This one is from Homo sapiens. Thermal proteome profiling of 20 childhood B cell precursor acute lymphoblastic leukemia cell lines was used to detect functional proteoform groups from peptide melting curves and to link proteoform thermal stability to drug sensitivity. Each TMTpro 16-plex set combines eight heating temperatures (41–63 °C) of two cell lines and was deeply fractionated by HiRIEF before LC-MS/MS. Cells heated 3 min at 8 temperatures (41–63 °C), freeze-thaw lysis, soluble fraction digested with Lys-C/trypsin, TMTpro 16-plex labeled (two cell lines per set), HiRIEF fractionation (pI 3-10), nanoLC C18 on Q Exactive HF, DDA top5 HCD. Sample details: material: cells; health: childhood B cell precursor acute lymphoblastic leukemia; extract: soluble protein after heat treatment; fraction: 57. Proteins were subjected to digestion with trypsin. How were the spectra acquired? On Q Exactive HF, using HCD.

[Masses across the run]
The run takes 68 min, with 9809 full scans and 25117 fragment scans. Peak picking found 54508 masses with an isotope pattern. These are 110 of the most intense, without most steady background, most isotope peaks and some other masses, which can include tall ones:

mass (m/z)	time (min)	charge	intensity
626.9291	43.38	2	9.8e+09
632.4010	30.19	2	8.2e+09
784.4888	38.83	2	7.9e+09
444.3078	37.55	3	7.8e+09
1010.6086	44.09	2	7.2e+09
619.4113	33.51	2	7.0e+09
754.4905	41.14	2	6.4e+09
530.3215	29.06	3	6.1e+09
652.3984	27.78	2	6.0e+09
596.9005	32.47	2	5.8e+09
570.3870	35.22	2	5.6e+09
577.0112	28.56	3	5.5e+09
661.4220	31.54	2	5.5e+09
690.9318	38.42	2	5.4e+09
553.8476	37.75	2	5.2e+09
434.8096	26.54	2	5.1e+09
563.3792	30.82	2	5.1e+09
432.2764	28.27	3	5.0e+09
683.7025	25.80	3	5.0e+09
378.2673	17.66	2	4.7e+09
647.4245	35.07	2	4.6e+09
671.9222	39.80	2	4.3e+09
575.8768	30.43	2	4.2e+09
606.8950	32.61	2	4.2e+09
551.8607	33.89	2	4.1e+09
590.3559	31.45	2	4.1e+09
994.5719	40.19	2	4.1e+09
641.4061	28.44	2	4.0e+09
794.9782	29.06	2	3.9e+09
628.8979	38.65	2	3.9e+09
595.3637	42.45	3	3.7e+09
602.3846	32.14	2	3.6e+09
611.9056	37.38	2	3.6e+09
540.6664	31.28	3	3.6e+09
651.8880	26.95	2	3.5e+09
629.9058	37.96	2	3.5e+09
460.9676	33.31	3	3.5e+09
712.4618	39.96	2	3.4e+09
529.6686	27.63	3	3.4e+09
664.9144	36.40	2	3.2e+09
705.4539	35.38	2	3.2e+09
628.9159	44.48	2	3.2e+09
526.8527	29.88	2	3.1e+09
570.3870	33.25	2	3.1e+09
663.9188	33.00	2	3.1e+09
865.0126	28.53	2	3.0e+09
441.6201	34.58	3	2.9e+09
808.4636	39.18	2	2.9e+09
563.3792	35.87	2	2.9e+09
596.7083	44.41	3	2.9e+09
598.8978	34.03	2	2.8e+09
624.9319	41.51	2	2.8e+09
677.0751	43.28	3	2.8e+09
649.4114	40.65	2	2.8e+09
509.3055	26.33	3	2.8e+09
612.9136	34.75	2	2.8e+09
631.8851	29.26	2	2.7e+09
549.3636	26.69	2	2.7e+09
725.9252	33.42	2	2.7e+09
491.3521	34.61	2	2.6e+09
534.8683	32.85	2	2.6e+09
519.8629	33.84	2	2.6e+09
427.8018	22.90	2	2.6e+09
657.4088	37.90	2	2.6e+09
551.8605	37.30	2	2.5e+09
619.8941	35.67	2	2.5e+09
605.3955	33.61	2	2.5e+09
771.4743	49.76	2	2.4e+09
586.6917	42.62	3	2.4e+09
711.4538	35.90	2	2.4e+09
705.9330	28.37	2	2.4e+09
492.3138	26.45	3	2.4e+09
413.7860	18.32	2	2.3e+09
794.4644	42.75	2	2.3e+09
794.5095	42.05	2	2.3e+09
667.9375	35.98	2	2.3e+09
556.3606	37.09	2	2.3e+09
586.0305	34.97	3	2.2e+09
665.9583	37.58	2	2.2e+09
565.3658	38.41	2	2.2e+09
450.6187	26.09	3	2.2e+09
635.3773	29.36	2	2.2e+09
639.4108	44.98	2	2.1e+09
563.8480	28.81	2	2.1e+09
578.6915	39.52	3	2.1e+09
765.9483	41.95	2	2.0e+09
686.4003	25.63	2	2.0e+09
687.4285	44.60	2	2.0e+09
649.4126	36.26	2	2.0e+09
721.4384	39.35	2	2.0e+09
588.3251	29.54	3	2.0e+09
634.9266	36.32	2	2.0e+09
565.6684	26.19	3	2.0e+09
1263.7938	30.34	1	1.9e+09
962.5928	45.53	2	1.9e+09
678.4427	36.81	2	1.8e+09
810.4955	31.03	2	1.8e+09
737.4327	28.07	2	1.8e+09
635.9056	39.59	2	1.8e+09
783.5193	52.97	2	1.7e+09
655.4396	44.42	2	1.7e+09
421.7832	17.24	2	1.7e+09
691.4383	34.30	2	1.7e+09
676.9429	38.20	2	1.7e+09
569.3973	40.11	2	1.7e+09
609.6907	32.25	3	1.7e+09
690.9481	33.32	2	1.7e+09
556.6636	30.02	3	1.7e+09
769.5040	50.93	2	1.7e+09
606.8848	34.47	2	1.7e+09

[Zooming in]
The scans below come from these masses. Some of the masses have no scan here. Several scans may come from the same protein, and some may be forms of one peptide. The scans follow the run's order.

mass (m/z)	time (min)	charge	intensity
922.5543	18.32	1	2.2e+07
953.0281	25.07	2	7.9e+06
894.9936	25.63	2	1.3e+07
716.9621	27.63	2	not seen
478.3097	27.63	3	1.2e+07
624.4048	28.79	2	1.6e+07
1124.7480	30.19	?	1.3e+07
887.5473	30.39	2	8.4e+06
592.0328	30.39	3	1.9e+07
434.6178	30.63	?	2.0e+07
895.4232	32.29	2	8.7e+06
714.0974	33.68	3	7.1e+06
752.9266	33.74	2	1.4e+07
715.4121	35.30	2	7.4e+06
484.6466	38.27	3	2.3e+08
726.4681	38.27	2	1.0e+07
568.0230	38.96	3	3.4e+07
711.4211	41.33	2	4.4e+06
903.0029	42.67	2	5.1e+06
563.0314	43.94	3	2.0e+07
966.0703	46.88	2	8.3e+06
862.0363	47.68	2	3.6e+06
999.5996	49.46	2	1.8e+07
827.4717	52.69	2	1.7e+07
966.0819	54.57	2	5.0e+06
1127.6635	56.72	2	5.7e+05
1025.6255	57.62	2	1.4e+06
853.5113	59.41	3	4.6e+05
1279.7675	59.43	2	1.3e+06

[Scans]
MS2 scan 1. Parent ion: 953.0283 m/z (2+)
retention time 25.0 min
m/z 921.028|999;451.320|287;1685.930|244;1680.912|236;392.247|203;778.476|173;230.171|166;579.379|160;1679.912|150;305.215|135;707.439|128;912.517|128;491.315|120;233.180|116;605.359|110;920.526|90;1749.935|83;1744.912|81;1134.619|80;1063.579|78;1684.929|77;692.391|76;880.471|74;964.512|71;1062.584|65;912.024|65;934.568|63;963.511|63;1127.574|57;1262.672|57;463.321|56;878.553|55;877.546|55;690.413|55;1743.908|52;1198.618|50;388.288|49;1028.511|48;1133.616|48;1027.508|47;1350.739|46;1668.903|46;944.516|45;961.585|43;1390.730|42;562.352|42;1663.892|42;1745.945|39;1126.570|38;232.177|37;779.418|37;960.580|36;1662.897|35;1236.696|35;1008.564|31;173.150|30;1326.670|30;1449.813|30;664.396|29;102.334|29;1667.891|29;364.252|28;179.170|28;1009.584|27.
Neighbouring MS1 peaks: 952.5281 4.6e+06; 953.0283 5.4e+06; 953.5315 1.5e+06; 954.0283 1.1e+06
Peak assignments: 305.215 -> whole tag; 364.252 -> a1; 392.247 -> b1; 451.320 -> y1; 463.321 -> a2; 491.315 -> b2; 562.352 -> y2-NH3; 579.379 -> y2; 605.359 -> b3; 664.396 -> a4; 690.413 -> y3-NH3; 692.391 -> b4; 707.439 -> y3; 778.476 -> y4; 779.418 -> b5; 877.546 -> y5; 878.553 -> y5+i; 880.471 -> b6; 920.526 -> prec-CH4SO(2+); 921.028 -> prec-CH4SO(2+)+i; 960.580 -> y6-CH4SO; 961.585 -> y6-CH4SO+i; 963.511 -> b7-CH4SO; 964.512 -> b7-CH4SO+i; 1027.508 -> b7; 1028.511 -> b7+i; 1126.570 -> b8; 1127.574 -> b8+i; 1133.616 -> b9-CH4SO; 1134.619 -> b9-CH4SO+i
Best candidate: [TMTpro]-SVNSSTM[Oxidation]VAQQK[TMTpro] at M+1
Conf.: 0.99
Protein: Septin-7 (SEPTIN7, Q16181)

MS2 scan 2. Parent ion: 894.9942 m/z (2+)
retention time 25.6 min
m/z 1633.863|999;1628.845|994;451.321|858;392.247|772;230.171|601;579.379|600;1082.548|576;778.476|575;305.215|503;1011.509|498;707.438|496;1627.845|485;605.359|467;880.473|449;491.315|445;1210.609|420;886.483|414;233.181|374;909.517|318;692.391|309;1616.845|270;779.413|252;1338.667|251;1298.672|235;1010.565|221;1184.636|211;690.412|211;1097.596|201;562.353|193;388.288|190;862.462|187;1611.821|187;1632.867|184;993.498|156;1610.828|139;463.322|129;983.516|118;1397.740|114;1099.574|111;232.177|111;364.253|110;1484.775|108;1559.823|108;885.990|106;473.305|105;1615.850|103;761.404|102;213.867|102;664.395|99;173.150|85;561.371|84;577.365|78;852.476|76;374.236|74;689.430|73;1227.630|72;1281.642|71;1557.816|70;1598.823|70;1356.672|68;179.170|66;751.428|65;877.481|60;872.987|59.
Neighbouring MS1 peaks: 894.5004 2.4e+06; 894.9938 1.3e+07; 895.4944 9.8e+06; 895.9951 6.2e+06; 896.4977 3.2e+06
Peak assignments: 305.215 -> whole tag; 364.253 -> a1; 392.247 -> b1; 451.321 -> y1; 463.322 -> a2; 473.305 -> b2-H2O; 491.315 -> b2; 561.371 -> y2-H2O; 562.353 -> y2-NH3; 577.365 -> a3; 579.379 -> y2; 605.359 -> b3; 664.395 -> a4; 689.430 -> y3-H2O; 690.412 -> y3-NH3; 692.391 -> b4; 707.438 -> y3; 778.476 -> y4; 852.476 -> a6; 862.462 -> b6-H2O; 880.473 -> b6; 885.990 -> prec-H2O(2+); 886.483 -> prec-NH3(2+); 909.517 -> y5; 983.516 -> a7; 993.498 -> b7-H2O; 1010.565 -> y6; 1011.509 -> b7; 1082.548 -> b8; 1097.596 -> y7; 1184.636 -> y8; 1210.609 -> b9; 1281.642 -> y9-NH3; 1298.672 -> y9; 1338.667 -> b10; 1397.740 -> y10
Best candidate: [TMTpro]-SVNSSTMAQQK[TMTpro]
Conf.: 0.99
Protein: a variant or close relative of Septin-7 (SEPTIN7, Q16181)

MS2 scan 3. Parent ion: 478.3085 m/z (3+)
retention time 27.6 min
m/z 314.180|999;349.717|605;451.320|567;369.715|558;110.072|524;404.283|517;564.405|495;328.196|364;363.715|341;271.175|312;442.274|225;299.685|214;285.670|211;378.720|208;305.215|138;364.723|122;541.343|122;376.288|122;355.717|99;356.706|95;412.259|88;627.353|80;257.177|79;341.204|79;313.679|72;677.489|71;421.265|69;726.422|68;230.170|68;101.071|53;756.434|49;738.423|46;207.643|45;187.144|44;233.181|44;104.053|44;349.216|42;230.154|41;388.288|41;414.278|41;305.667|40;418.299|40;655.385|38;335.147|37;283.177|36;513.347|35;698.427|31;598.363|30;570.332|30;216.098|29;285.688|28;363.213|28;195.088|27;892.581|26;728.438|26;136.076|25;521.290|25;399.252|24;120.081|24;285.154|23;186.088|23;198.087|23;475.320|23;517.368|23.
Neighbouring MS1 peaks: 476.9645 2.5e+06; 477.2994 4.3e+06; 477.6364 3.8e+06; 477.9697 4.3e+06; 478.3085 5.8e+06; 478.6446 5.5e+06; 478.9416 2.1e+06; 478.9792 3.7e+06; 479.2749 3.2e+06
Peak assignments: 110.072 -> imm H; 195.088 -> internal HG; 198.087 -> internal GGT-H2O; 216.098 -> internal GGT; 271.175 -> b2(2+); 299.685 -> b3(2+); 305.215 -> whole tag; 328.196 -> b4(2+); 369.715 -> b5-H2O(2+); 376.288 -> a1; 378.720 -> b5(2+); 404.283 -> b1; 451.320 -> y1; 513.347 -> a2; 541.343 -> b2; 564.405 -> y2; 598.363 -> b3; 655.385 -> b4; 677.489 -> y3; 728.438 -> a5; 738.423 -> b5-H2O; 756.434 -> b5; 892.581 -> y6
Best candidate: [TMTpro]-VHGGTILK[TMTpro]
Conf.: 0.99
Protein: Cytosolic acyl coenzyme A thioester hydrolase (ACOT7, O00154)

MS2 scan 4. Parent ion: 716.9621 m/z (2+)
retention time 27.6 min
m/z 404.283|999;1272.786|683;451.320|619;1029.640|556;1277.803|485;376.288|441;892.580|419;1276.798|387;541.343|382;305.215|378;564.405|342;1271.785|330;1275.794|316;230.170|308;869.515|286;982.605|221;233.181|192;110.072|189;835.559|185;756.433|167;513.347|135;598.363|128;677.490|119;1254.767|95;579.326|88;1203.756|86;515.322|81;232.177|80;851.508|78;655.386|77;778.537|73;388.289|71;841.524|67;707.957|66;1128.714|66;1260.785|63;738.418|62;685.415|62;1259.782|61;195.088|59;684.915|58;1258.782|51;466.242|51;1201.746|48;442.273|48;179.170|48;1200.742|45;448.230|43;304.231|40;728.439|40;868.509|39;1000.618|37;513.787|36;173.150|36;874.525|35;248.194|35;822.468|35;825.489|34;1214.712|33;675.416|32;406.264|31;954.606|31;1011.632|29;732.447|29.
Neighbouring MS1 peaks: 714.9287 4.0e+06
The same neutral mass as scan 3, in a different charge state and at about the same time. The peaks in common include scan 3's b2, b3, b4, b5, y1, y2, y3 and y6.
Peak assignments: 110.072 -> imm H; 195.088 -> internal HG; 305.215 -> whole tag; 376.288 -> a1; 404.283 -> b1; 451.320 -> y1; 513.347 -> a2; 515.322 -> y7(2+); 541.343 -> b2; 564.405 -> y2; 598.363 -> b3; 655.386 -> b4; 677.490 -> y3; 707.957 -> prec-H2O(2+); 728.439 -> a5; 738.418 -> b5-H2O; 756.433 -> b5; 778.537 -> y4; 835.559 -> y5; 841.524 -> a6; 851.508 -> b6-H2O; 869.515 -> b6; 892.580 -> y6; 954.606 -> a7; 982.605 -> b7; 1011.632 -> y7-H2O; 1029.640 -> y7
Best candidate: [TMTpro]-VHGGTILK[TMTpro]
Conf.: 0.99
Protein: Cytosolic acyl coenzyme A thioester hydrolase (ACOT7, O00154)

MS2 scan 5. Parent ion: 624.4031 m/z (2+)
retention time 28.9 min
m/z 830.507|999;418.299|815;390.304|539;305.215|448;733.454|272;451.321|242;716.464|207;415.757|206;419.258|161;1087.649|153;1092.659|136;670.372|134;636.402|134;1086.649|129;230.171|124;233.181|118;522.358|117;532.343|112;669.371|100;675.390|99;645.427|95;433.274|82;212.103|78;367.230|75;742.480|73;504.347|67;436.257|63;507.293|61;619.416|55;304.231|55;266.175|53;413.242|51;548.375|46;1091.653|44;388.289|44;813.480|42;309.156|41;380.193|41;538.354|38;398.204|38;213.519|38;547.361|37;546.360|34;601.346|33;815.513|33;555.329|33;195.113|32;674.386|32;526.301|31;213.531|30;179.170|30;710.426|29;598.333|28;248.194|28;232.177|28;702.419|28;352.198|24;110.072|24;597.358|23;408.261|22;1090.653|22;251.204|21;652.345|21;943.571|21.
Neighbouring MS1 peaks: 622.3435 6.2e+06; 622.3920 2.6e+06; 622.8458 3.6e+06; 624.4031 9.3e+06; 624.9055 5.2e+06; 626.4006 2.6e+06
Peak assignments: 212.103 -> internal GGP; 305.215 -> whole tag; 390.304 -> a1; 415.757 -> y6(2+); 418.299 -> b1; 451.321 -> y1; 504.347 -> a3; 532.343 -> b3; 548.375 -> y2; 619.416 -> y3; 716.464 -> y4; 813.480 -> y6-NH3; 830.507 -> y6
Best candidate: [TMTpro]-LGGPAPK[TMTpro]
Conf.: 0.40
Protein: Cyclin-dependent kinase 20 (CDK20, Q8IZL9), if the peptide is right

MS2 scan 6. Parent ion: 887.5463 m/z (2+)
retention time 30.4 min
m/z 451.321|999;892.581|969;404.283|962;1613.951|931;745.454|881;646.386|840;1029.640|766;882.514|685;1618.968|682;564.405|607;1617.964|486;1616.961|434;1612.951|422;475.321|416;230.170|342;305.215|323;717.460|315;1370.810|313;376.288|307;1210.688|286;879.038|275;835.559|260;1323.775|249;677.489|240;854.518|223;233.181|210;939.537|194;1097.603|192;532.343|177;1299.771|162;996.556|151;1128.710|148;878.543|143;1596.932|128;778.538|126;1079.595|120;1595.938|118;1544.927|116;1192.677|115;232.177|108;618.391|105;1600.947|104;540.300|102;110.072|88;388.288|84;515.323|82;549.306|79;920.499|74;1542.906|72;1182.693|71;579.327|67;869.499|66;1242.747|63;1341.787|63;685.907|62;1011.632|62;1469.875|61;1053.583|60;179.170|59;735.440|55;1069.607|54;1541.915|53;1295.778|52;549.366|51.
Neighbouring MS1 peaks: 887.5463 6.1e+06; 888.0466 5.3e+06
Against scan 4, the neutral mass is about 341.17 Da heavier. Shared peaks include that scan's y1, y2, y3, y4, y5, y6, y7 and y7(2+). Shifted by that mass: that scan's b2 to 882.514 (b6 here), b3 to 939.537 (b7 here), b4 to 996.556 (b8 here), b5 to 1097.603 (b9 here), b6 to 1210.688 (b10 here).
Peak assignments: 110.072 -> imm H; 305.215 -> whole tag; 376.288 -> a1; 404.283 -> b1; 451.321 -> y1; 475.321 -> b2; 515.323 -> y7(2+); 532.343 -> b3; 540.300 -> b9-H2O(2+); 549.306 -> b9(2+); 564.405 -> y2; 618.391 -> a4; 646.386 -> b4; 677.489 -> y3; 685.907 -> y11(2+); 717.460 -> a5; 745.454 -> b5; 778.538 -> y4; 835.559 -> y5; 854.518 -> a6; 878.543 -> prec-H2O(2+); 879.038 -> prec-NH3(2+); 882.514 -> b6; 892.581 -> y6; 939.537 -> b7; 996.556 -> b8; 1011.632 -> y7-H2O; 1029.640 -> y7; 1069.607 -> a9; 1079.595 -> b9-H2O; 1097.603 -> b9; 1128.710 -> y8; 1182.693 -> a10; 1192.677 -> b10-H2O; 1210.688 -> b10; 1242.747 -> y9; 1295.778 -> a11; 1299.771 -> y10; 1323.775 -> b11; 1370.810 -> y11
Best candidate: [TMTpro]-VAGNVHGGTILK[TMTpro]
Conf.: 0.99
Protein: Cytosolic acyl coenzyme A thioester hydrolase (ACOT7, O00154)

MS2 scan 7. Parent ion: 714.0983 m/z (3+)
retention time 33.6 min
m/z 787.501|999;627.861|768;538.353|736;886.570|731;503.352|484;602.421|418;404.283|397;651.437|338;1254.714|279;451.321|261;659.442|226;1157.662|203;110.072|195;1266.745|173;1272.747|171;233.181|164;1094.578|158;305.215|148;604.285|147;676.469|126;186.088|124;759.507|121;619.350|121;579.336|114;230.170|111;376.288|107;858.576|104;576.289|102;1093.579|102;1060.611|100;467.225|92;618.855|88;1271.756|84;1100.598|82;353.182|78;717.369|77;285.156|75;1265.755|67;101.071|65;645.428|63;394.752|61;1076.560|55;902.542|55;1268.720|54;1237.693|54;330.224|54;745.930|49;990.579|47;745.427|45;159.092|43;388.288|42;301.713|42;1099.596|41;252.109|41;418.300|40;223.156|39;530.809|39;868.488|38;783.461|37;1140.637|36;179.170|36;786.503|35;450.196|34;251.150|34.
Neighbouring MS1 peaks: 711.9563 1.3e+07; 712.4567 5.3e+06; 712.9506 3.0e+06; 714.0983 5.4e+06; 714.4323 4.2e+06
Peak assignments: 101.071 -> imm Q; 110.072 -> imm H; 186.088 -> internal GQ; 223.156 -> internal HI-CO; 251.150 -> internal HI; 252.109 -> internal NH; 285.156 -> internal VGQ; 305.215 -> whole tag; 353.182 -> internal PPGT; 376.288 -> a1; 394.752 -> y4(2+); 404.283 -> b1; 451.321 -> y1; 467.225 -> internal PPGTN; 503.352 -> b2; 530.809 -> y7(2+); 538.353 -> y2; 579.336 -> y8(2+); 602.421 -> b3; 604.285 -> internal PPGTNH; 618.855 -> y9-H2O(2+); 619.350 -> y9-NH3(2+); 627.861 -> y9(2+); 651.437 -> y3; 659.442 -> b4; 745.427 -> b12(2+); 745.930 -> b12(2+)+i; 759.507 -> a5; 787.501 -> b5; 858.576 -> a6; 886.570 -> b6; 902.542 -> y5; 1060.611 -> y7; 1140.637 -> y8-NH3; 1157.662 -> y8; 1237.693 -> y9-NH3; 1254.714 -> y9
Best candidate: [TMTpro]-VVVGQVPPGTNHISK[TMTpro]
Conf.: 0.99
Protein: E3 ubiquitin-protein ligase TRIM33 (TRIM33, Q9UPN9)

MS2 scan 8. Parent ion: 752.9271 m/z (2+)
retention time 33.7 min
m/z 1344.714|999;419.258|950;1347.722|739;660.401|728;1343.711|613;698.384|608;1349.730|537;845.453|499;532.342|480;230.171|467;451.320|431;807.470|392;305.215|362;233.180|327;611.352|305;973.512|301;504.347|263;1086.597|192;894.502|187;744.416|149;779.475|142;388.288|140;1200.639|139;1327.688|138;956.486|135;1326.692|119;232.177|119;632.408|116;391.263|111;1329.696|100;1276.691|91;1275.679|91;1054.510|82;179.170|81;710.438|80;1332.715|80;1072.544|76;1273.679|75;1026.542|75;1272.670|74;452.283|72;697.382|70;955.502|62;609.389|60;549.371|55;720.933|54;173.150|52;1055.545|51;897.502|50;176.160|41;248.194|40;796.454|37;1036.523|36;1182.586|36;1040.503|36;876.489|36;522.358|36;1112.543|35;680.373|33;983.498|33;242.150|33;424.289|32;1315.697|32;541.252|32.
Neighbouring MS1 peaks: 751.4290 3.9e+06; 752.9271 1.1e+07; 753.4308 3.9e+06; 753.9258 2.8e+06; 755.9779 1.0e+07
Peak assignments: 242.150 -> internal IQ; 305.215 -> whole tag; 391.263 -> a1; 419.258 -> b1; 451.320 -> y1; 504.347 -> a2; 532.342 -> b2; 611.352 -> y2; 632.408 -> a3; 660.401 -> b3; 680.373 -> y3-H2O; 698.384 -> y3; 744.416 -> prec-NH3(2+); 779.475 -> a4; 807.470 -> b4; 845.453 -> y4; 876.489 -> b5-H2O; 894.502 -> b5; 955.502 -> y5-H2O; 956.486 -> y5-NH3; 973.512 -> y5; 1036.523 -> b6-H2O; 1086.597 -> y6
Best candidate: [TMTpro]-NIQFSC[Carbamidomethyl]K[TMTpro]
Conf.: 0.99
Protein: ADP-ribosyl cyclase/cyclic ADP-ribose hydrolase 1 (CD38, P28907)

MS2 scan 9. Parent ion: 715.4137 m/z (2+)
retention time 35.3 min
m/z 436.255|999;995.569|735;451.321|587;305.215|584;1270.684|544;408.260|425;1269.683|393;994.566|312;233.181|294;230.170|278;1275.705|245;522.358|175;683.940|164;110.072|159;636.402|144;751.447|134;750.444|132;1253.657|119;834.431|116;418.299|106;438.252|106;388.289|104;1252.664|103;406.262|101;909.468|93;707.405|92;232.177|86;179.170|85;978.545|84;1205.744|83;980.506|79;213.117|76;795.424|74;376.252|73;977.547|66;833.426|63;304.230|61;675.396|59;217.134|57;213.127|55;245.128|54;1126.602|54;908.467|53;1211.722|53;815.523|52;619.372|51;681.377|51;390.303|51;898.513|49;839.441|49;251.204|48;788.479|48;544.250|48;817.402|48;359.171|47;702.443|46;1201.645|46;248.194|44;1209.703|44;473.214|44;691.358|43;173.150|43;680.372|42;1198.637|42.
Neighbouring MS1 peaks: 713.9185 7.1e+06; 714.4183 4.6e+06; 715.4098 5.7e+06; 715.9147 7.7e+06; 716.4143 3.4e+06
Peak assignments: 305.215 -> whole tag; 359.171 -> internal PFN; 408.260 -> a1; 436.255 -> b1; 451.321 -> y1; 473.214 -> internal PFNN; 522.358 -> y2; 544.250 -> internal PFNNA; 619.372 -> y3-NH3; 636.402 -> y3; 680.372 -> b3; 750.444 -> y4; 908.467 -> b5; 977.547 -> y6-NH3; 994.566 -> y6
Best candidate: [TMTpro]-MPFNNAK[TMTpro]
Conf.: 0.98
Protein: MAP7 domain-containing protein 3 (MAP7D3, Q8IWC1)

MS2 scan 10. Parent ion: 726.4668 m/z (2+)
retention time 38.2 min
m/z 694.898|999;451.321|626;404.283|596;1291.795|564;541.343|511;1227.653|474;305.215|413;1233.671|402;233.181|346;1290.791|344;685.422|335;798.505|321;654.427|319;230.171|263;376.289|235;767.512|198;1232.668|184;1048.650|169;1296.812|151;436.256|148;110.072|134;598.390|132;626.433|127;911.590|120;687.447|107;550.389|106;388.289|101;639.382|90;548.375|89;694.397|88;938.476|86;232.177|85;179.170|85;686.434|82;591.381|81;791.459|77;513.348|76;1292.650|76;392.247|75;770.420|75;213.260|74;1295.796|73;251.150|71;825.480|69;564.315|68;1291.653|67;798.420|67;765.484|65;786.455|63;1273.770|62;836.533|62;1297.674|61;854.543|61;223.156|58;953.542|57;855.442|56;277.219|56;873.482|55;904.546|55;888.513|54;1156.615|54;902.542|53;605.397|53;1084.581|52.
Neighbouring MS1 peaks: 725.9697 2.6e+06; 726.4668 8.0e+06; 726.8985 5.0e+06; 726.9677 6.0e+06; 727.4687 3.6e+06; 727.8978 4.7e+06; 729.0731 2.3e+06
Peak assignments: 110.072 -> imm H; 305.215 -> whole tag; 376.289 -> a1; 404.283 -> b1; 451.321 -> y1; 513.348 -> a2; 541.343 -> b2; 598.390 -> y2; 626.433 -> a3; 654.427 -> b3; 685.422 -> y3; 767.512 -> b4; 798.505 -> y4; 836.533 -> b5-H2O; 854.543 -> b5; 911.590 -> y5; 1048.650 -> y6
Best candidate: [TMTpro]-VHIISFK[TMTpro]
Conf.: 0.99
Protein: Glycine amidinotransferase, mitochondrial (GATM, P50440)

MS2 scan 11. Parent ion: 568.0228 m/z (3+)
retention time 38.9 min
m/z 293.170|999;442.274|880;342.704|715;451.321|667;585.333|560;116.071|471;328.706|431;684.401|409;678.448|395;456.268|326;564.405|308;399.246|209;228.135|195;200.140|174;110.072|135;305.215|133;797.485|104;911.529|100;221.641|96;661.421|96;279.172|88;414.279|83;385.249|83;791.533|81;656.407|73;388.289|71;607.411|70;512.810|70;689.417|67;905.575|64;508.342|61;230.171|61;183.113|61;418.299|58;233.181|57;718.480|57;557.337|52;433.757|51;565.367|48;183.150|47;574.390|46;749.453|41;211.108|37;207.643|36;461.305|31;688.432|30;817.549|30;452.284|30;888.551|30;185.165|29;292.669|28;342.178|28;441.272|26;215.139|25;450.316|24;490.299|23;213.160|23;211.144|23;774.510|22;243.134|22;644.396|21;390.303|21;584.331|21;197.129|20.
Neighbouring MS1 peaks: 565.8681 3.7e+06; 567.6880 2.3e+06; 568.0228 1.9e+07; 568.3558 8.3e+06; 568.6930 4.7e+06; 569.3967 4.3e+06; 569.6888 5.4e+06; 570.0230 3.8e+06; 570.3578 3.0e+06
Peak assignments: 110.072 -> imm H; 185.165 -> internal VI-CO; 200.140 -> internal IN-CO; 213.160 -> internal VI; 215.139 -> internal E[Methyl]V-CO; 221.641 -> b1(2+); 228.135 -> internal IN; 243.134 -> internal E[Methyl]V; 293.170 -> b2(2+); 305.215 -> whole tag; 342.178 -> internal NIN; 342.704 -> b3(2+); 399.246 -> b4(2+); 414.279 -> a1; 442.274 -> b1; 451.321 -> y1; 456.268 -> b5(2+); 512.810 -> b6(2+); 557.337 -> a2; 564.405 -> y2; 585.333 -> b2; 656.407 -> a3; 661.421 -> y3-NH3; 678.448 -> y3; 684.401 -> b3; 774.510 -> y4-NH3; 791.533 -> y4; 797.485 -> b4; 888.551 -> y5-NH3; 905.575 -> y5; 911.529 -> b5
Best candidate: [TMTpro]-HE[Methyl]VININLK[TMTpro]
Conf.: 0.90
Protein: Glutathione S-transferase omega-1 (GSTO1, P78417)

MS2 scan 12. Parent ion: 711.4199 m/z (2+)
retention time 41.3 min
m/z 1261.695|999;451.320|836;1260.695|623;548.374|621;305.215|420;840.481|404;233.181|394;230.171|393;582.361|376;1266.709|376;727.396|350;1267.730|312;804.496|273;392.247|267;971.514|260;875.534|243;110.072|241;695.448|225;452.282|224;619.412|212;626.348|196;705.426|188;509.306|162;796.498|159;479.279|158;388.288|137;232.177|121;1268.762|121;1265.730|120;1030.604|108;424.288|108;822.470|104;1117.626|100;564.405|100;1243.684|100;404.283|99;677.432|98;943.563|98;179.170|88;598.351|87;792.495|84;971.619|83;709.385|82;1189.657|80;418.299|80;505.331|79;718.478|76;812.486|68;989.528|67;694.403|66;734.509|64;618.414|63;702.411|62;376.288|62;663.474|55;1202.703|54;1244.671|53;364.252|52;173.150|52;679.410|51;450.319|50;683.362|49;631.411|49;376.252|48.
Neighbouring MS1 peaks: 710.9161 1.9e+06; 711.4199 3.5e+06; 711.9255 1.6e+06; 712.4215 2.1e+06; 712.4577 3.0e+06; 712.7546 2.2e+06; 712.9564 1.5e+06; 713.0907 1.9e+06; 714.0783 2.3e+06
Peak assignments: 305.215 -> whole tag; 364.252 -> a1; 392.247 -> b1; 451.320 -> y1; 479.279 -> b2; 582.361 -> y2; 598.351 -> a3; 626.348 -> b3; 677.432 -> y3-H2O; 695.448 -> y3; 702.411 -> prec-H2O(2+); 709.385 -> b4-H2O; 727.396 -> b4; 796.498 -> y4; 812.486 -> a5; 822.470 -> b5-H2O; 840.481 -> b5; 943.563 -> y5; 971.514 -> b6; 1030.604 -> y6
Best candidate: [TMTpro]-SSFTLMK[TMTpro]
Conf.: 0.99
Protein: N-acetyl-D-glucosamine kinase (NAGK, Q9UJ70)

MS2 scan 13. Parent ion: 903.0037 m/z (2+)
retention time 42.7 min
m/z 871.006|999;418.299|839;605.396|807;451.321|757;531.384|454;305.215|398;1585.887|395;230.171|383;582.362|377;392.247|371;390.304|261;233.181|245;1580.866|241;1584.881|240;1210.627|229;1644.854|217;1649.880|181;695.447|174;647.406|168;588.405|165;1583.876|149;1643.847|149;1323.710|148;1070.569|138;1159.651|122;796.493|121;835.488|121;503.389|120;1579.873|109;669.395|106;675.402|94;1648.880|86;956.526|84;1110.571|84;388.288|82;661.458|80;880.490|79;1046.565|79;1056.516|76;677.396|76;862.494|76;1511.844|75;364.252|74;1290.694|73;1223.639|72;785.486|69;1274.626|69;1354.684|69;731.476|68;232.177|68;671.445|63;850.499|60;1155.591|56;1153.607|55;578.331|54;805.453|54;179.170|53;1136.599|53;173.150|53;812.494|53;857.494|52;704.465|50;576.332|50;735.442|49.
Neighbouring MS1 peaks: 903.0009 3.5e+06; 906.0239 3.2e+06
Peak assignments: 305.215 -> whole tag; 390.304 -> a1; 418.299 -> b1; 451.321 -> y1; 503.389 -> a2; 531.384 -> b2; 582.362 -> y2; 588.405 -> b3; 671.445 -> b4-CH4SO; 695.447 -> y3; 735.442 -> b4; 785.486 -> b5-CH4SO; 796.493 -> y4; 871.006 -> prec-CH4SO(2+); 956.526 -> y5; 1046.565 -> b7-CH4SO; 1070.569 -> y6; 1110.571 -> b7; 1153.607 -> y7-CH4SO; 1159.651 -> b8-CH4SO; 1210.627 -> y8-CH4SO; 1223.639 -> b8; 1274.626 -> y8; 1290.694 -> b9-CH4SO; 1323.710 -> y9-CH4SO; 1354.684 -> b9
Best candidate: [TMTpro]-LIGM[Oxidation]NC[Carbamidomethyl]TLMK[TMTpro]
Conf.: 0.99
Protein: Ribonucleoside-diphosphate reductase subunit M2 (RRM2, P31350)

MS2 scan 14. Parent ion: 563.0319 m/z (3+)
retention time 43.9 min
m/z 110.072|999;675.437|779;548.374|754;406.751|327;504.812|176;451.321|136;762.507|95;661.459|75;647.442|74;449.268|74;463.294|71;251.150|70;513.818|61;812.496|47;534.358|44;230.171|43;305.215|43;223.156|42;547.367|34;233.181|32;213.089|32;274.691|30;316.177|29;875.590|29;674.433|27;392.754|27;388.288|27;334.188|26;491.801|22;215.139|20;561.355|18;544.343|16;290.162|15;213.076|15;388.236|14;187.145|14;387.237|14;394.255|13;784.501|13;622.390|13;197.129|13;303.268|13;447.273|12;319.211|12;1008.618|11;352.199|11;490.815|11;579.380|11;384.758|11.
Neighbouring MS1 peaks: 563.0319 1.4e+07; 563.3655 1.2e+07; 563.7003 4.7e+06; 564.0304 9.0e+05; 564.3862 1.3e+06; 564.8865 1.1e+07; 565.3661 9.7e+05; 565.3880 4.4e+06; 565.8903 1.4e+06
Peak assignments: 110.072 -> imm H; 187.145 -> internal LT-CO; 197.129 -> internal LT-H2O; 215.139 -> internal LT; 223.156 -> internal LH-CO; 251.150 -> internal LH; 274.691 -> y2(2+); 305.215 -> whole tag; 334.188 -> internal HLT-H2O; 352.199 -> internal HLT; 406.751 -> b5(2+); 449.268 -> b2; 451.321 -> y1; 463.294 -> b6(2+); 504.812 -> b7-H2O(2+); 513.818 -> b7(2+); 534.358 -> a3; 544.343 -> b3-H2O; 548.374 -> y2; 561.355 -> b8-H2O(2+); 647.442 -> a4; 661.459 -> y3; 675.437 -> b4; 762.507 -> y4; 784.501 -> a5; 812.496 -> b5; 875.590 -> y5; 1008.618 -> b7-H2O
Best candidate: [TMTpro]-GSLLHLTLPK[TMTpro]
Conf.: 0.99
Protein: Ubiquitin carboxyl-terminal hydrolase 19 (USP19, O94966)

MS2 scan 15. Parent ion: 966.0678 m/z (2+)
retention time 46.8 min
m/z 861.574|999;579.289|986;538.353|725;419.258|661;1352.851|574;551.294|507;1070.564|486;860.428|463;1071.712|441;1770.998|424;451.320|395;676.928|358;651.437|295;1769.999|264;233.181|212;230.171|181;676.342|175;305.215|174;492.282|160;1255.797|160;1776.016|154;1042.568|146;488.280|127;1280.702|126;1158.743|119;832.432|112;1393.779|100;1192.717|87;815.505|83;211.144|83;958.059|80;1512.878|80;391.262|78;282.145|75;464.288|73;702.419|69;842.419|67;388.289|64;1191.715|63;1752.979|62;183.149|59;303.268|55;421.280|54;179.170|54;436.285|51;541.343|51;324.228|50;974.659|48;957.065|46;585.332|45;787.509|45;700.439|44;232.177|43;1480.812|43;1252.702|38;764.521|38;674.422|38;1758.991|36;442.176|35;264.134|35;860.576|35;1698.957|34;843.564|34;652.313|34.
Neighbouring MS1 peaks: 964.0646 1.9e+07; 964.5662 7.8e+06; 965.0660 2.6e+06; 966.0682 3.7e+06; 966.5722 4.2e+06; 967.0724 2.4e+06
Peak assignments: 183.149 -> internal PL-CO; 211.144 -> internal PL; 264.134 -> internal PPS-H2O; 282.145 -> internal PPS; 305.215 -> whole tag; 324.228 -> internal LPL; 391.262 -> a1; 419.258 -> b1; 421.280 -> internal PLPL; 442.176 -> internal C[Carbamidomethyl]PPS; 451.320 -> y1; 492.282 -> internal PPSPL; 538.353 -> y2; 551.294 -> a2; 579.289 -> b2; 651.437 -> y3; 676.342 -> b3; 676.928 -> y10(2+); 764.521 -> y4; 832.432 -> a5; 842.419 -> b5-H2O; 843.564 -> y5-H2O; 860.428 -> b5; 861.574 -> y5; 957.065 -> prec-H2O(2+); 974.659 -> y6; 1042.568 -> a7; 1070.564 -> b7; 1071.712 -> y7; 1158.743 -> y8; 1252.702 -> a9; 1255.797 -> y9; 1280.702 -> b9; 1352.851 -> y10; 1393.779 -> b10; 1480.812 -> b11; 1512.878 -> y11
Best candidate: [TMTpro]-NC[Carbamidomethyl]PPSPLPLISK[TMTpro]
Conf.: 0.99
Protein: MAP7 domain-containing protein 3 (MAP7D3, Q8IWC1)

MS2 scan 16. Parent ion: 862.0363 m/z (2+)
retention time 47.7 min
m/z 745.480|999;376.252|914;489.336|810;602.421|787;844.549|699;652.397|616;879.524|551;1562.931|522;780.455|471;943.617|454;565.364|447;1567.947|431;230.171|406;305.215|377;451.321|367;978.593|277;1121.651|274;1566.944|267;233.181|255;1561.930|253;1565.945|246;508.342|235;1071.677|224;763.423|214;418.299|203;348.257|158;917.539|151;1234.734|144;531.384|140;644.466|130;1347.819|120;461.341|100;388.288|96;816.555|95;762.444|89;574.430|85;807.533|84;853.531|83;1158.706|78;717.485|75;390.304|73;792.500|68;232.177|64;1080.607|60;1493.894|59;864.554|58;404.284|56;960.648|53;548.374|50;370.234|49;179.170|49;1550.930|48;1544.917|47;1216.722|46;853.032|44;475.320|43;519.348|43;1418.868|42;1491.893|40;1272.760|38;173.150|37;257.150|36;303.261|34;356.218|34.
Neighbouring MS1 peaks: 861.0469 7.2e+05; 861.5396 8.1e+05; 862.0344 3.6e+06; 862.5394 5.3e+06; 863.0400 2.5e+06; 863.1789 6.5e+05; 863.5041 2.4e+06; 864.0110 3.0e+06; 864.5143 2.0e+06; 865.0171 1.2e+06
Peak assignments: 257.150 -> internal LE[Methyl]; 305.215 -> whole tag; 348.257 -> a1; 356.218 -> internal LE[Methyl]V; 370.234 -> internal LLE[Methyl]; 376.252 -> b1; 451.321 -> y1; 461.341 -> a2; 489.336 -> b2; 508.342 -> y2; 565.364 -> y3; 574.430 -> a3; 602.421 -> b3; 652.397 -> y4; 717.485 -> a4; 745.480 -> b4; 762.444 -> y5-H2O; 763.423 -> y5-NH3; 780.455 -> y5; 816.555 -> a5; 844.549 -> b5; 853.032 -> prec-H2O(2+); 853.531 -> prec-H2O(2+)+i; 879.524 -> y6; 943.617 -> b6; 978.593 -> y7; 1071.677 -> b7; 1121.651 -> y8; 1158.706 -> b8; 1216.722 -> y9-H2O; 1234.734 -> y9; 1272.760 -> b10; 1347.819 -> y10
Best candidate: [TMTpro]-ALLE[Methyl]VVQSGGK[TMTpro]
Conf.: 0.90
Protein: Proteasome subunit alpha type-7 (PSMA7, O14818) (or a close relative)

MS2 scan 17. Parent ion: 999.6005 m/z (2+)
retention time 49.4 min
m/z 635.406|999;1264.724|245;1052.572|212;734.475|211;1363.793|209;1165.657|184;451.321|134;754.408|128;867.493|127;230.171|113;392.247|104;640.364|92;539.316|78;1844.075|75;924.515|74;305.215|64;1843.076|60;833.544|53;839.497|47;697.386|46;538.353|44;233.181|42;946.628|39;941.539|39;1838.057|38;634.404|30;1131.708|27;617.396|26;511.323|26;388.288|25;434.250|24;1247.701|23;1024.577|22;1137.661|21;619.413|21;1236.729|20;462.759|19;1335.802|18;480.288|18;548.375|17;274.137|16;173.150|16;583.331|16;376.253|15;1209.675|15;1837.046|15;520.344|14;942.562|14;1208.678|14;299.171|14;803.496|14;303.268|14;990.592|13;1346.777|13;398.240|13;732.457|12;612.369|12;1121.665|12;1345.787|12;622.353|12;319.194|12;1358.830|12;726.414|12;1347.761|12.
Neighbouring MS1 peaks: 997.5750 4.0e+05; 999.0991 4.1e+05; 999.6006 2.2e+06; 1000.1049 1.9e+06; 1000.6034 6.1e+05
Peak assignments: 299.171 -> internal LGQ; 305.215 -> whole tag; 392.247 -> b1; 398.240 -> internal GQLV; 451.321 -> y1; 511.323 -> a2; 520.344 -> y2-H2O; 538.353 -> y2; 539.316 -> b2; 612.369 -> a3; 617.396 -> y3-H2O; 622.353 -> b3-H2O; 635.406 -> y3; 640.364 -> b3; 697.386 -> b4; 726.414 -> a5; 734.475 -> y4; 754.408 -> b5; 833.544 -> y5; 839.497 -> a6; 867.493 -> b6; 924.515 -> b7; 946.628 -> y6; 990.592 -> prec-H2O(2+); 1024.577 -> a8; 1052.572 -> b8; 1131.708 -> y8; 1137.661 -> a9; 1165.657 -> b9; 1236.729 -> a10; 1247.701 -> b10-NH3; 1264.724 -> b10; 1335.802 -> a11; 1345.787 -> b11-H2O; 1346.777 -> b11-NH3; 1358.830 -> y11; 1363.793 -> b11
Best candidate: [TMTpro]-SFTGGLGQLVVPSK[TMTpro]
Conf.: 0.99
Protein: TSC22 domain family protein 4 (TSC22D4, Q9Y3Q8)

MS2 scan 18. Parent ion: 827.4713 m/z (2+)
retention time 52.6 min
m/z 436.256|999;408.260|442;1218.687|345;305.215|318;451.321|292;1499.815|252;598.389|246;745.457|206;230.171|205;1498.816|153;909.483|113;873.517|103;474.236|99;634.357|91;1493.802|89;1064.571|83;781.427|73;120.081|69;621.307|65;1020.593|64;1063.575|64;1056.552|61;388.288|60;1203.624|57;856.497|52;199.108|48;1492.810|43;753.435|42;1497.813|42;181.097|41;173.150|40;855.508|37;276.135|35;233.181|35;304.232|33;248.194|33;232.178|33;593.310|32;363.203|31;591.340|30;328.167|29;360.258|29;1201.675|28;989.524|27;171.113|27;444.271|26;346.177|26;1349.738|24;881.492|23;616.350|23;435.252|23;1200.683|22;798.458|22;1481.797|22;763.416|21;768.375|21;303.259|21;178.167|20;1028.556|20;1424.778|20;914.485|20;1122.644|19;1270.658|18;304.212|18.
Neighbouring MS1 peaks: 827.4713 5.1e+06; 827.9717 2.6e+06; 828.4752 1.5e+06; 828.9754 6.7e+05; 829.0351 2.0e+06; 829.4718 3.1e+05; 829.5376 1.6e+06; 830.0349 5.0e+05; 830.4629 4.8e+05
Peak assignments: 120.081 -> imm F; 171.113 -> internal PT-CO; 181.097 -> internal PT-H2O; 199.108 -> internal PT; 276.135 -> internal FQ; 305.215 -> whole tag; 328.167 -> internal PTF-H2O; 346.177 -> internal PTF; 408.260 -> a1; 436.256 -> b1; 451.321 -> y1; 474.236 -> internal PTFQ; 598.389 -> y2; 616.350 -> b3-H2O; 621.307 -> internal PTFQF; 634.357 -> b3; 745.457 -> y3; 753.435 -> a4; 763.416 -> b4-H2O; 768.375 -> internal PTFQFF; 781.427 -> b4; 855.508 -> y4-H2O; 856.497 -> y4-NH3; 873.517 -> y4; 881.492 -> a5; 909.483 -> b5; 1020.593 -> y5; 1028.556 -> a6; 1056.552 -> b6; 1200.683 -> y7-H2O; 1203.624 -> b7; 1218.687 -> y7
Best candidate: [TMTpro]-MPTFQFFK[TMTpro]
Conf.: 0.99
Protein: Thioredoxin (TXN, P10599)

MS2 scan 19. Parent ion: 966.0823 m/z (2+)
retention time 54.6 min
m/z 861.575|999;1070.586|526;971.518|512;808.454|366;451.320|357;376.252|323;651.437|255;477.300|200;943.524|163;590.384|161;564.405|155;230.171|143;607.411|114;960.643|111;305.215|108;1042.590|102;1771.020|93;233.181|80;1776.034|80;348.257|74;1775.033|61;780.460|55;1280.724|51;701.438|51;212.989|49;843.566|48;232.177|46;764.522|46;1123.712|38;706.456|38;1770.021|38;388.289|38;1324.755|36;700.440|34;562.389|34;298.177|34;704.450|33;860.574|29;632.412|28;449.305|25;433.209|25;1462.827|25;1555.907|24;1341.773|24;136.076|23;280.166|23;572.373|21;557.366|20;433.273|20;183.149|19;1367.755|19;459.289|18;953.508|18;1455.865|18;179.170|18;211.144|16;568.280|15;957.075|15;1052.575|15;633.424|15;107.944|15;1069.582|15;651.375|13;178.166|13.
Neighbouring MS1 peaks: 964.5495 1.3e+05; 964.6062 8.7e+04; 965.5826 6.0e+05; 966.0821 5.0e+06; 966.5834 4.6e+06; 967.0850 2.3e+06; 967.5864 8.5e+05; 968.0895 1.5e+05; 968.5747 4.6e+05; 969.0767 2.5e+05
Peak assignments: 136.076 -> imm Y; 183.149 -> internal PL-CO; 211.144 -> internal PL; 280.166 -> internal PLS-H2O; 298.177 -> internal PLS; 305.215 -> whole tag; 348.257 -> a1; 376.252 -> b1; 433.209 -> internal TLW[Dioxidation]; 449.305 -> a2; 451.320 -> y1; 459.289 -> b2-H2O; 477.300 -> b2; 562.389 -> a3; 564.405 -> y2; 572.373 -> b3-H2O; 590.384 -> b3; 633.424 -> y3-H2O; 651.437 -> y3; 764.522 -> y4; 780.460 -> a4; 808.454 -> b4; 843.566 -> y5-H2O; 861.575 -> y5; 943.524 -> a5; 953.508 -> b5-H2O; 957.075 -> prec-H2O(2+); 960.643 -> y6; 971.518 -> b5; 1042.590 -> a6; 1052.575 -> b6-H2O; 1070.586 -> b6; 1123.712 -> y7; 1280.724 -> b8; 1324.755 -> y8-NH3; 1341.773 -> y8; 1367.755 -> b9; 1462.827 -> b10-H2O; 1555.907 -> y10
Best candidate: [TMTpro]-ATLW[Dioxidation]YVPLSLK[TMTpro]
Conf.: 0.90
Protein: Cytosolic acyl coenzyme A thioester hydrolase (ACOT7, O00154)

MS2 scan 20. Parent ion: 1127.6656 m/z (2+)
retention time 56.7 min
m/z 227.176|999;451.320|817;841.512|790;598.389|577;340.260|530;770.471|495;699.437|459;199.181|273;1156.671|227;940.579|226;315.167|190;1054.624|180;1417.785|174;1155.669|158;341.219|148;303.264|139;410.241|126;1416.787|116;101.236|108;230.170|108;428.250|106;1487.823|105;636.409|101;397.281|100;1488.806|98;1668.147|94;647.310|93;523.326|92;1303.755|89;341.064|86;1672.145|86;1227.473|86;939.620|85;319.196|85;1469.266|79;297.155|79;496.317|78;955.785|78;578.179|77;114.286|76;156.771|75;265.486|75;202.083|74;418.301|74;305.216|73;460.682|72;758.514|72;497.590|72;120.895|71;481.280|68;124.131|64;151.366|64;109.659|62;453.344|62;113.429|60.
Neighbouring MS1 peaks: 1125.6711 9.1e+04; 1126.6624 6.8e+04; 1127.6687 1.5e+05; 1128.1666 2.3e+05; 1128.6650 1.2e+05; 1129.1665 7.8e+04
Peak assignments: 199.181 -> a2; 202.083 -> internal GGS; 227.176 -> b2; 297.155 -> internal TNV-H2O; 305.216 -> whole tag; 315.167 -> internal TNV; 340.260 -> b3; 341.219 -> internal IIGG; 397.281 -> internal LIIG; 451.320 -> y1; 453.344 -> b4; 598.389 -> y2; 636.409 -> b7-H2O; 699.437 -> y3; 770.471 -> y4; 841.512 -> y5; 940.579 -> y6; 1054.624 -> y7; 1155.669 -> y8; 1156.671 -> y8+i; 1416.787 -> y10; 1417.785 -> y10+i; 1487.823 -> y11
Best candidate: ILIIGGSIANFTNVAATFK[TMTpro]
Conf.: 0.99
Protein: ATP-citrate synthase (ACLY, P53396)

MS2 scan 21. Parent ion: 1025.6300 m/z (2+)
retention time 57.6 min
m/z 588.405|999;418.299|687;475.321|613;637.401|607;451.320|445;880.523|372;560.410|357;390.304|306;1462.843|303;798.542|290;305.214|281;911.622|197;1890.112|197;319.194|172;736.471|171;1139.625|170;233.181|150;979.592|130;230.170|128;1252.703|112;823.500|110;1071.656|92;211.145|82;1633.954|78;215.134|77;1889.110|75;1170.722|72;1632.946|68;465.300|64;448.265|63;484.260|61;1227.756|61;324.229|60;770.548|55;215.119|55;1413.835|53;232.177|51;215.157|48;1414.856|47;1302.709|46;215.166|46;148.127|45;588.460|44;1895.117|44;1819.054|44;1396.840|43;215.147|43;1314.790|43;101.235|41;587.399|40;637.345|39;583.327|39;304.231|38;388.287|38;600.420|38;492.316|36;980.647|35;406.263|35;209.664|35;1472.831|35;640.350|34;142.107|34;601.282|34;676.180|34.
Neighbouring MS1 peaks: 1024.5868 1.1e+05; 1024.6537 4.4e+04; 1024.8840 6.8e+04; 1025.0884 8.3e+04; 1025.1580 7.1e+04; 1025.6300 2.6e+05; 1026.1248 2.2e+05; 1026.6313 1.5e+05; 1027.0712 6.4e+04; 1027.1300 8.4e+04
Peak assignments: 211.145 -> internal LP; 305.214 -> whole tag; 324.229 -> internal LPI; 390.304 -> a1; 418.299 -> b1; 451.320 -> y1; 475.321 -> b2; 484.260 -> internal PILC[Carbamidomethyl]; 560.410 -> a3; 583.327 -> internal PILC[Carbamidomethyl]V; 588.405 -> b3; 637.401 -> y2; 640.350 -> internal PILC[Carbamidomethyl]VG; 736.471 -> y3; 770.548 -> a5; 798.542 -> b5; 823.500 -> y4; 880.523 -> y5; 911.622 -> b6; 979.592 -> y6; 1071.656 -> b7; 1139.625 -> y7; 1170.722 -> b8; 1227.756 -> b9; 1252.703 -> y8; 1314.790 -> b10; 1413.835 -> b11; 1462.843 -> y10; 1632.946 -> y12; 1633.954 -> y12+i
Best candidate: [TMTpro]-IGLPILC[Carbamidomethyl]VGSVWK[TMTpro]
Conf.: 0.99
Protein: N-acetyl-D-glucosamine kinase (NAGK, Q9UJ70)

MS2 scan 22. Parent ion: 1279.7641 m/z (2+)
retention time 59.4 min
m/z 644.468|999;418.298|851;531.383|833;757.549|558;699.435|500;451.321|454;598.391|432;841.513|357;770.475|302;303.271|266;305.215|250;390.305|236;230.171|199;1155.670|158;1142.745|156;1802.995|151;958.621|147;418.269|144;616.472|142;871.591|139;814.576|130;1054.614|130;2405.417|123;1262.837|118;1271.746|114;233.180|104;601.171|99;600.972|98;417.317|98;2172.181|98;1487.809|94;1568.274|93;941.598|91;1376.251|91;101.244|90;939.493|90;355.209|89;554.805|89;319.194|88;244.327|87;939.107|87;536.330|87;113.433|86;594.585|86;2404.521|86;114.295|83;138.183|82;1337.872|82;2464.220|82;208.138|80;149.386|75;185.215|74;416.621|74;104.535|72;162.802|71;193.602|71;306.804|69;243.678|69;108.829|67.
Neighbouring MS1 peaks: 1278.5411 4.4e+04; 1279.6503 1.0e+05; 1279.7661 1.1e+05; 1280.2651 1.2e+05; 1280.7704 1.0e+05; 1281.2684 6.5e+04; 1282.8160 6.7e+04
Compared with scan 20, this peptide measures about 304.20 Da heavier. The peaks in common include that scan's y1, y2, y3, y4, y5, y7, y8 and y11. Moved by the same mass: scan 20's b2 to 531.383, b3 to 644.468, b4 to 757.549.
Peak assignments: 305.215 -> whole tag; 390.305 -> a1; 418.298 -> b1; 451.321 -> y1; 531.383 -> b2; 598.391 -> y2; 616.472 -> a3; 644.468 -> b3; 699.435 -> y3; 757.549 -> b4; 770.475 -> y4; 814.576 -> b5; 841.513 -> y5; 871.591 -> b6; 958.621 -> b7; 1054.614 -> y7; 1142.745 -> b9; 1155.670 -> y8; 1487.809 -> y11
Best candidate: [TMTpro]-ILIIGGSIANFTNVAATFK[TMTpro]
Conf.: 0.99
Protein: ATP-citrate synthase (ACLY, P53396)

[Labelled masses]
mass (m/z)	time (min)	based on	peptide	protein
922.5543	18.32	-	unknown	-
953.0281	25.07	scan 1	[TMTpro]-SVNSSTM[Oxidation]VAQQK[TMTpro] at M+1	SEPTIN7
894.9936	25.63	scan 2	[TMTpro]-SVNSSTMAQQK[TMTpro]	a variant or close relative of SEPTIN7
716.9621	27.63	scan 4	[TMTpro]-VHGGTILK[TMTpro]	ACOT7
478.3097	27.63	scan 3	[TMTpro]-VHGGTILK[TMTpro]	ACOT7
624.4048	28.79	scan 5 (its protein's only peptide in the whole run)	[TMTpro]-LGGPAPK[TMTpro] (only a guess)	CDK20, if the peptide is right (rests on one peptide)
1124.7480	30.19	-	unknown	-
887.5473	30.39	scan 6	[TMTpro]-VAGNVHGGTILK[TMTpro]	ACOT7
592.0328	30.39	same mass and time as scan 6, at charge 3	[TMTpro]-VAGNVHGGTILK[TMTpro]	ACOT7
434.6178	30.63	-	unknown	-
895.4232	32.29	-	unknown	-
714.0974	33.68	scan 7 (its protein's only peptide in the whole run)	[TMTpro]-VVVGQVPPGTNHISK[TMTpro]	TRIM33 (rests on one peptide)
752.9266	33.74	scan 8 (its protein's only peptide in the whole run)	[TMTpro]-NIQFSC[Carbamidomethyl]K[TMTpro]	CD38 (rests on one peptide)
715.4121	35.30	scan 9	[TMTpro]-MPFNNAK[TMTpro]	MAP7D3
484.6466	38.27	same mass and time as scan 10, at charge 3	[TMTpro]-VHIISFK[TMTpro]	GATM
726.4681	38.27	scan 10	[TMTpro]-VHIISFK[TMTpro]	GATM
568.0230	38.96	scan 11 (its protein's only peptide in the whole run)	[TMTpro]-HE[Methyl]VININLK[TMTpro]	GSTO1 (rests on one peptide)
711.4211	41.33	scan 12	[TMTpro]-SSFTLMK[TMTpro]	NAGK
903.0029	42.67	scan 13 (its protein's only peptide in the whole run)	[TMTpro]-LIGM[Oxidation]NC[Carbamidomethyl]TLMK[TMTpro]	RRM2 (rests on one peptide)
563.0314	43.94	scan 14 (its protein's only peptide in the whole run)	[TMTpro]-GSLLHLTLPK[TMTpro]	USP19 (rests on one peptide)
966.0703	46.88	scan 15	[TMTpro]-NC[Carbamidomethyl]PPSPLPLISK[TMTpro]	MAP7D3
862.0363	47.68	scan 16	[TMTpro]-ALLE[Methyl]VVQSGGK[TMTpro]	PSMA7 (or a close relative)
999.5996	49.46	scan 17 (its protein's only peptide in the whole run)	[TMTpro]-SFTGGLGQLVVPSK[TMTpro]	TSC22D4 (rests on one peptide)
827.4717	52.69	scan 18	[TMTpro]-MPTFQFFK[TMTpro]	TXN
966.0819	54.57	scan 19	[TMTpro]-ATLW[Dioxidation]YVPLSLK[TMTpro]	ACOT7
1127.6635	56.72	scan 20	ILIIGGSIANFTNVAATFK[TMTpro]	ACLY
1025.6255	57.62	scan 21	[TMTpro]-IGLPILC[Carbamidomethyl]VGSVWK[TMTpro]	NAGK
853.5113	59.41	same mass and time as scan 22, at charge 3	[TMTpro]-ILIIGGSIANFTNVAATFK[TMTpro]	ACLY
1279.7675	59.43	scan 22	[TMTpro]-ILIIGGSIANFTNVAATFK[TMTpro]	ACLY

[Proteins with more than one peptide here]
- Scans 1 and 2: 2 peptides of Septin-7 (SEPTIN7, Q16181) or of its close relatives.
- Scans 3, 4, 6 and 19: 3 peptides of Cytosolic acyl coenzyme A thioester hydrolase (ACOT7, O00154). These scans cover residues 67-78 and 158-168 of its 380 residues.
- Scans 9 and 15: 2 peptides of MAP7 domain-containing protein 3 (MAP7D3, Q8IWC1). These scans cover residues 520-531 and 776-782 of its 876 residues.
- Scans 12 and 21: 2 peptides of N-acetyl-D-glucosamine kinase (NAGK, Q9UJ70). These scans cover residues 262-274 and 300-306 of its 344 residues.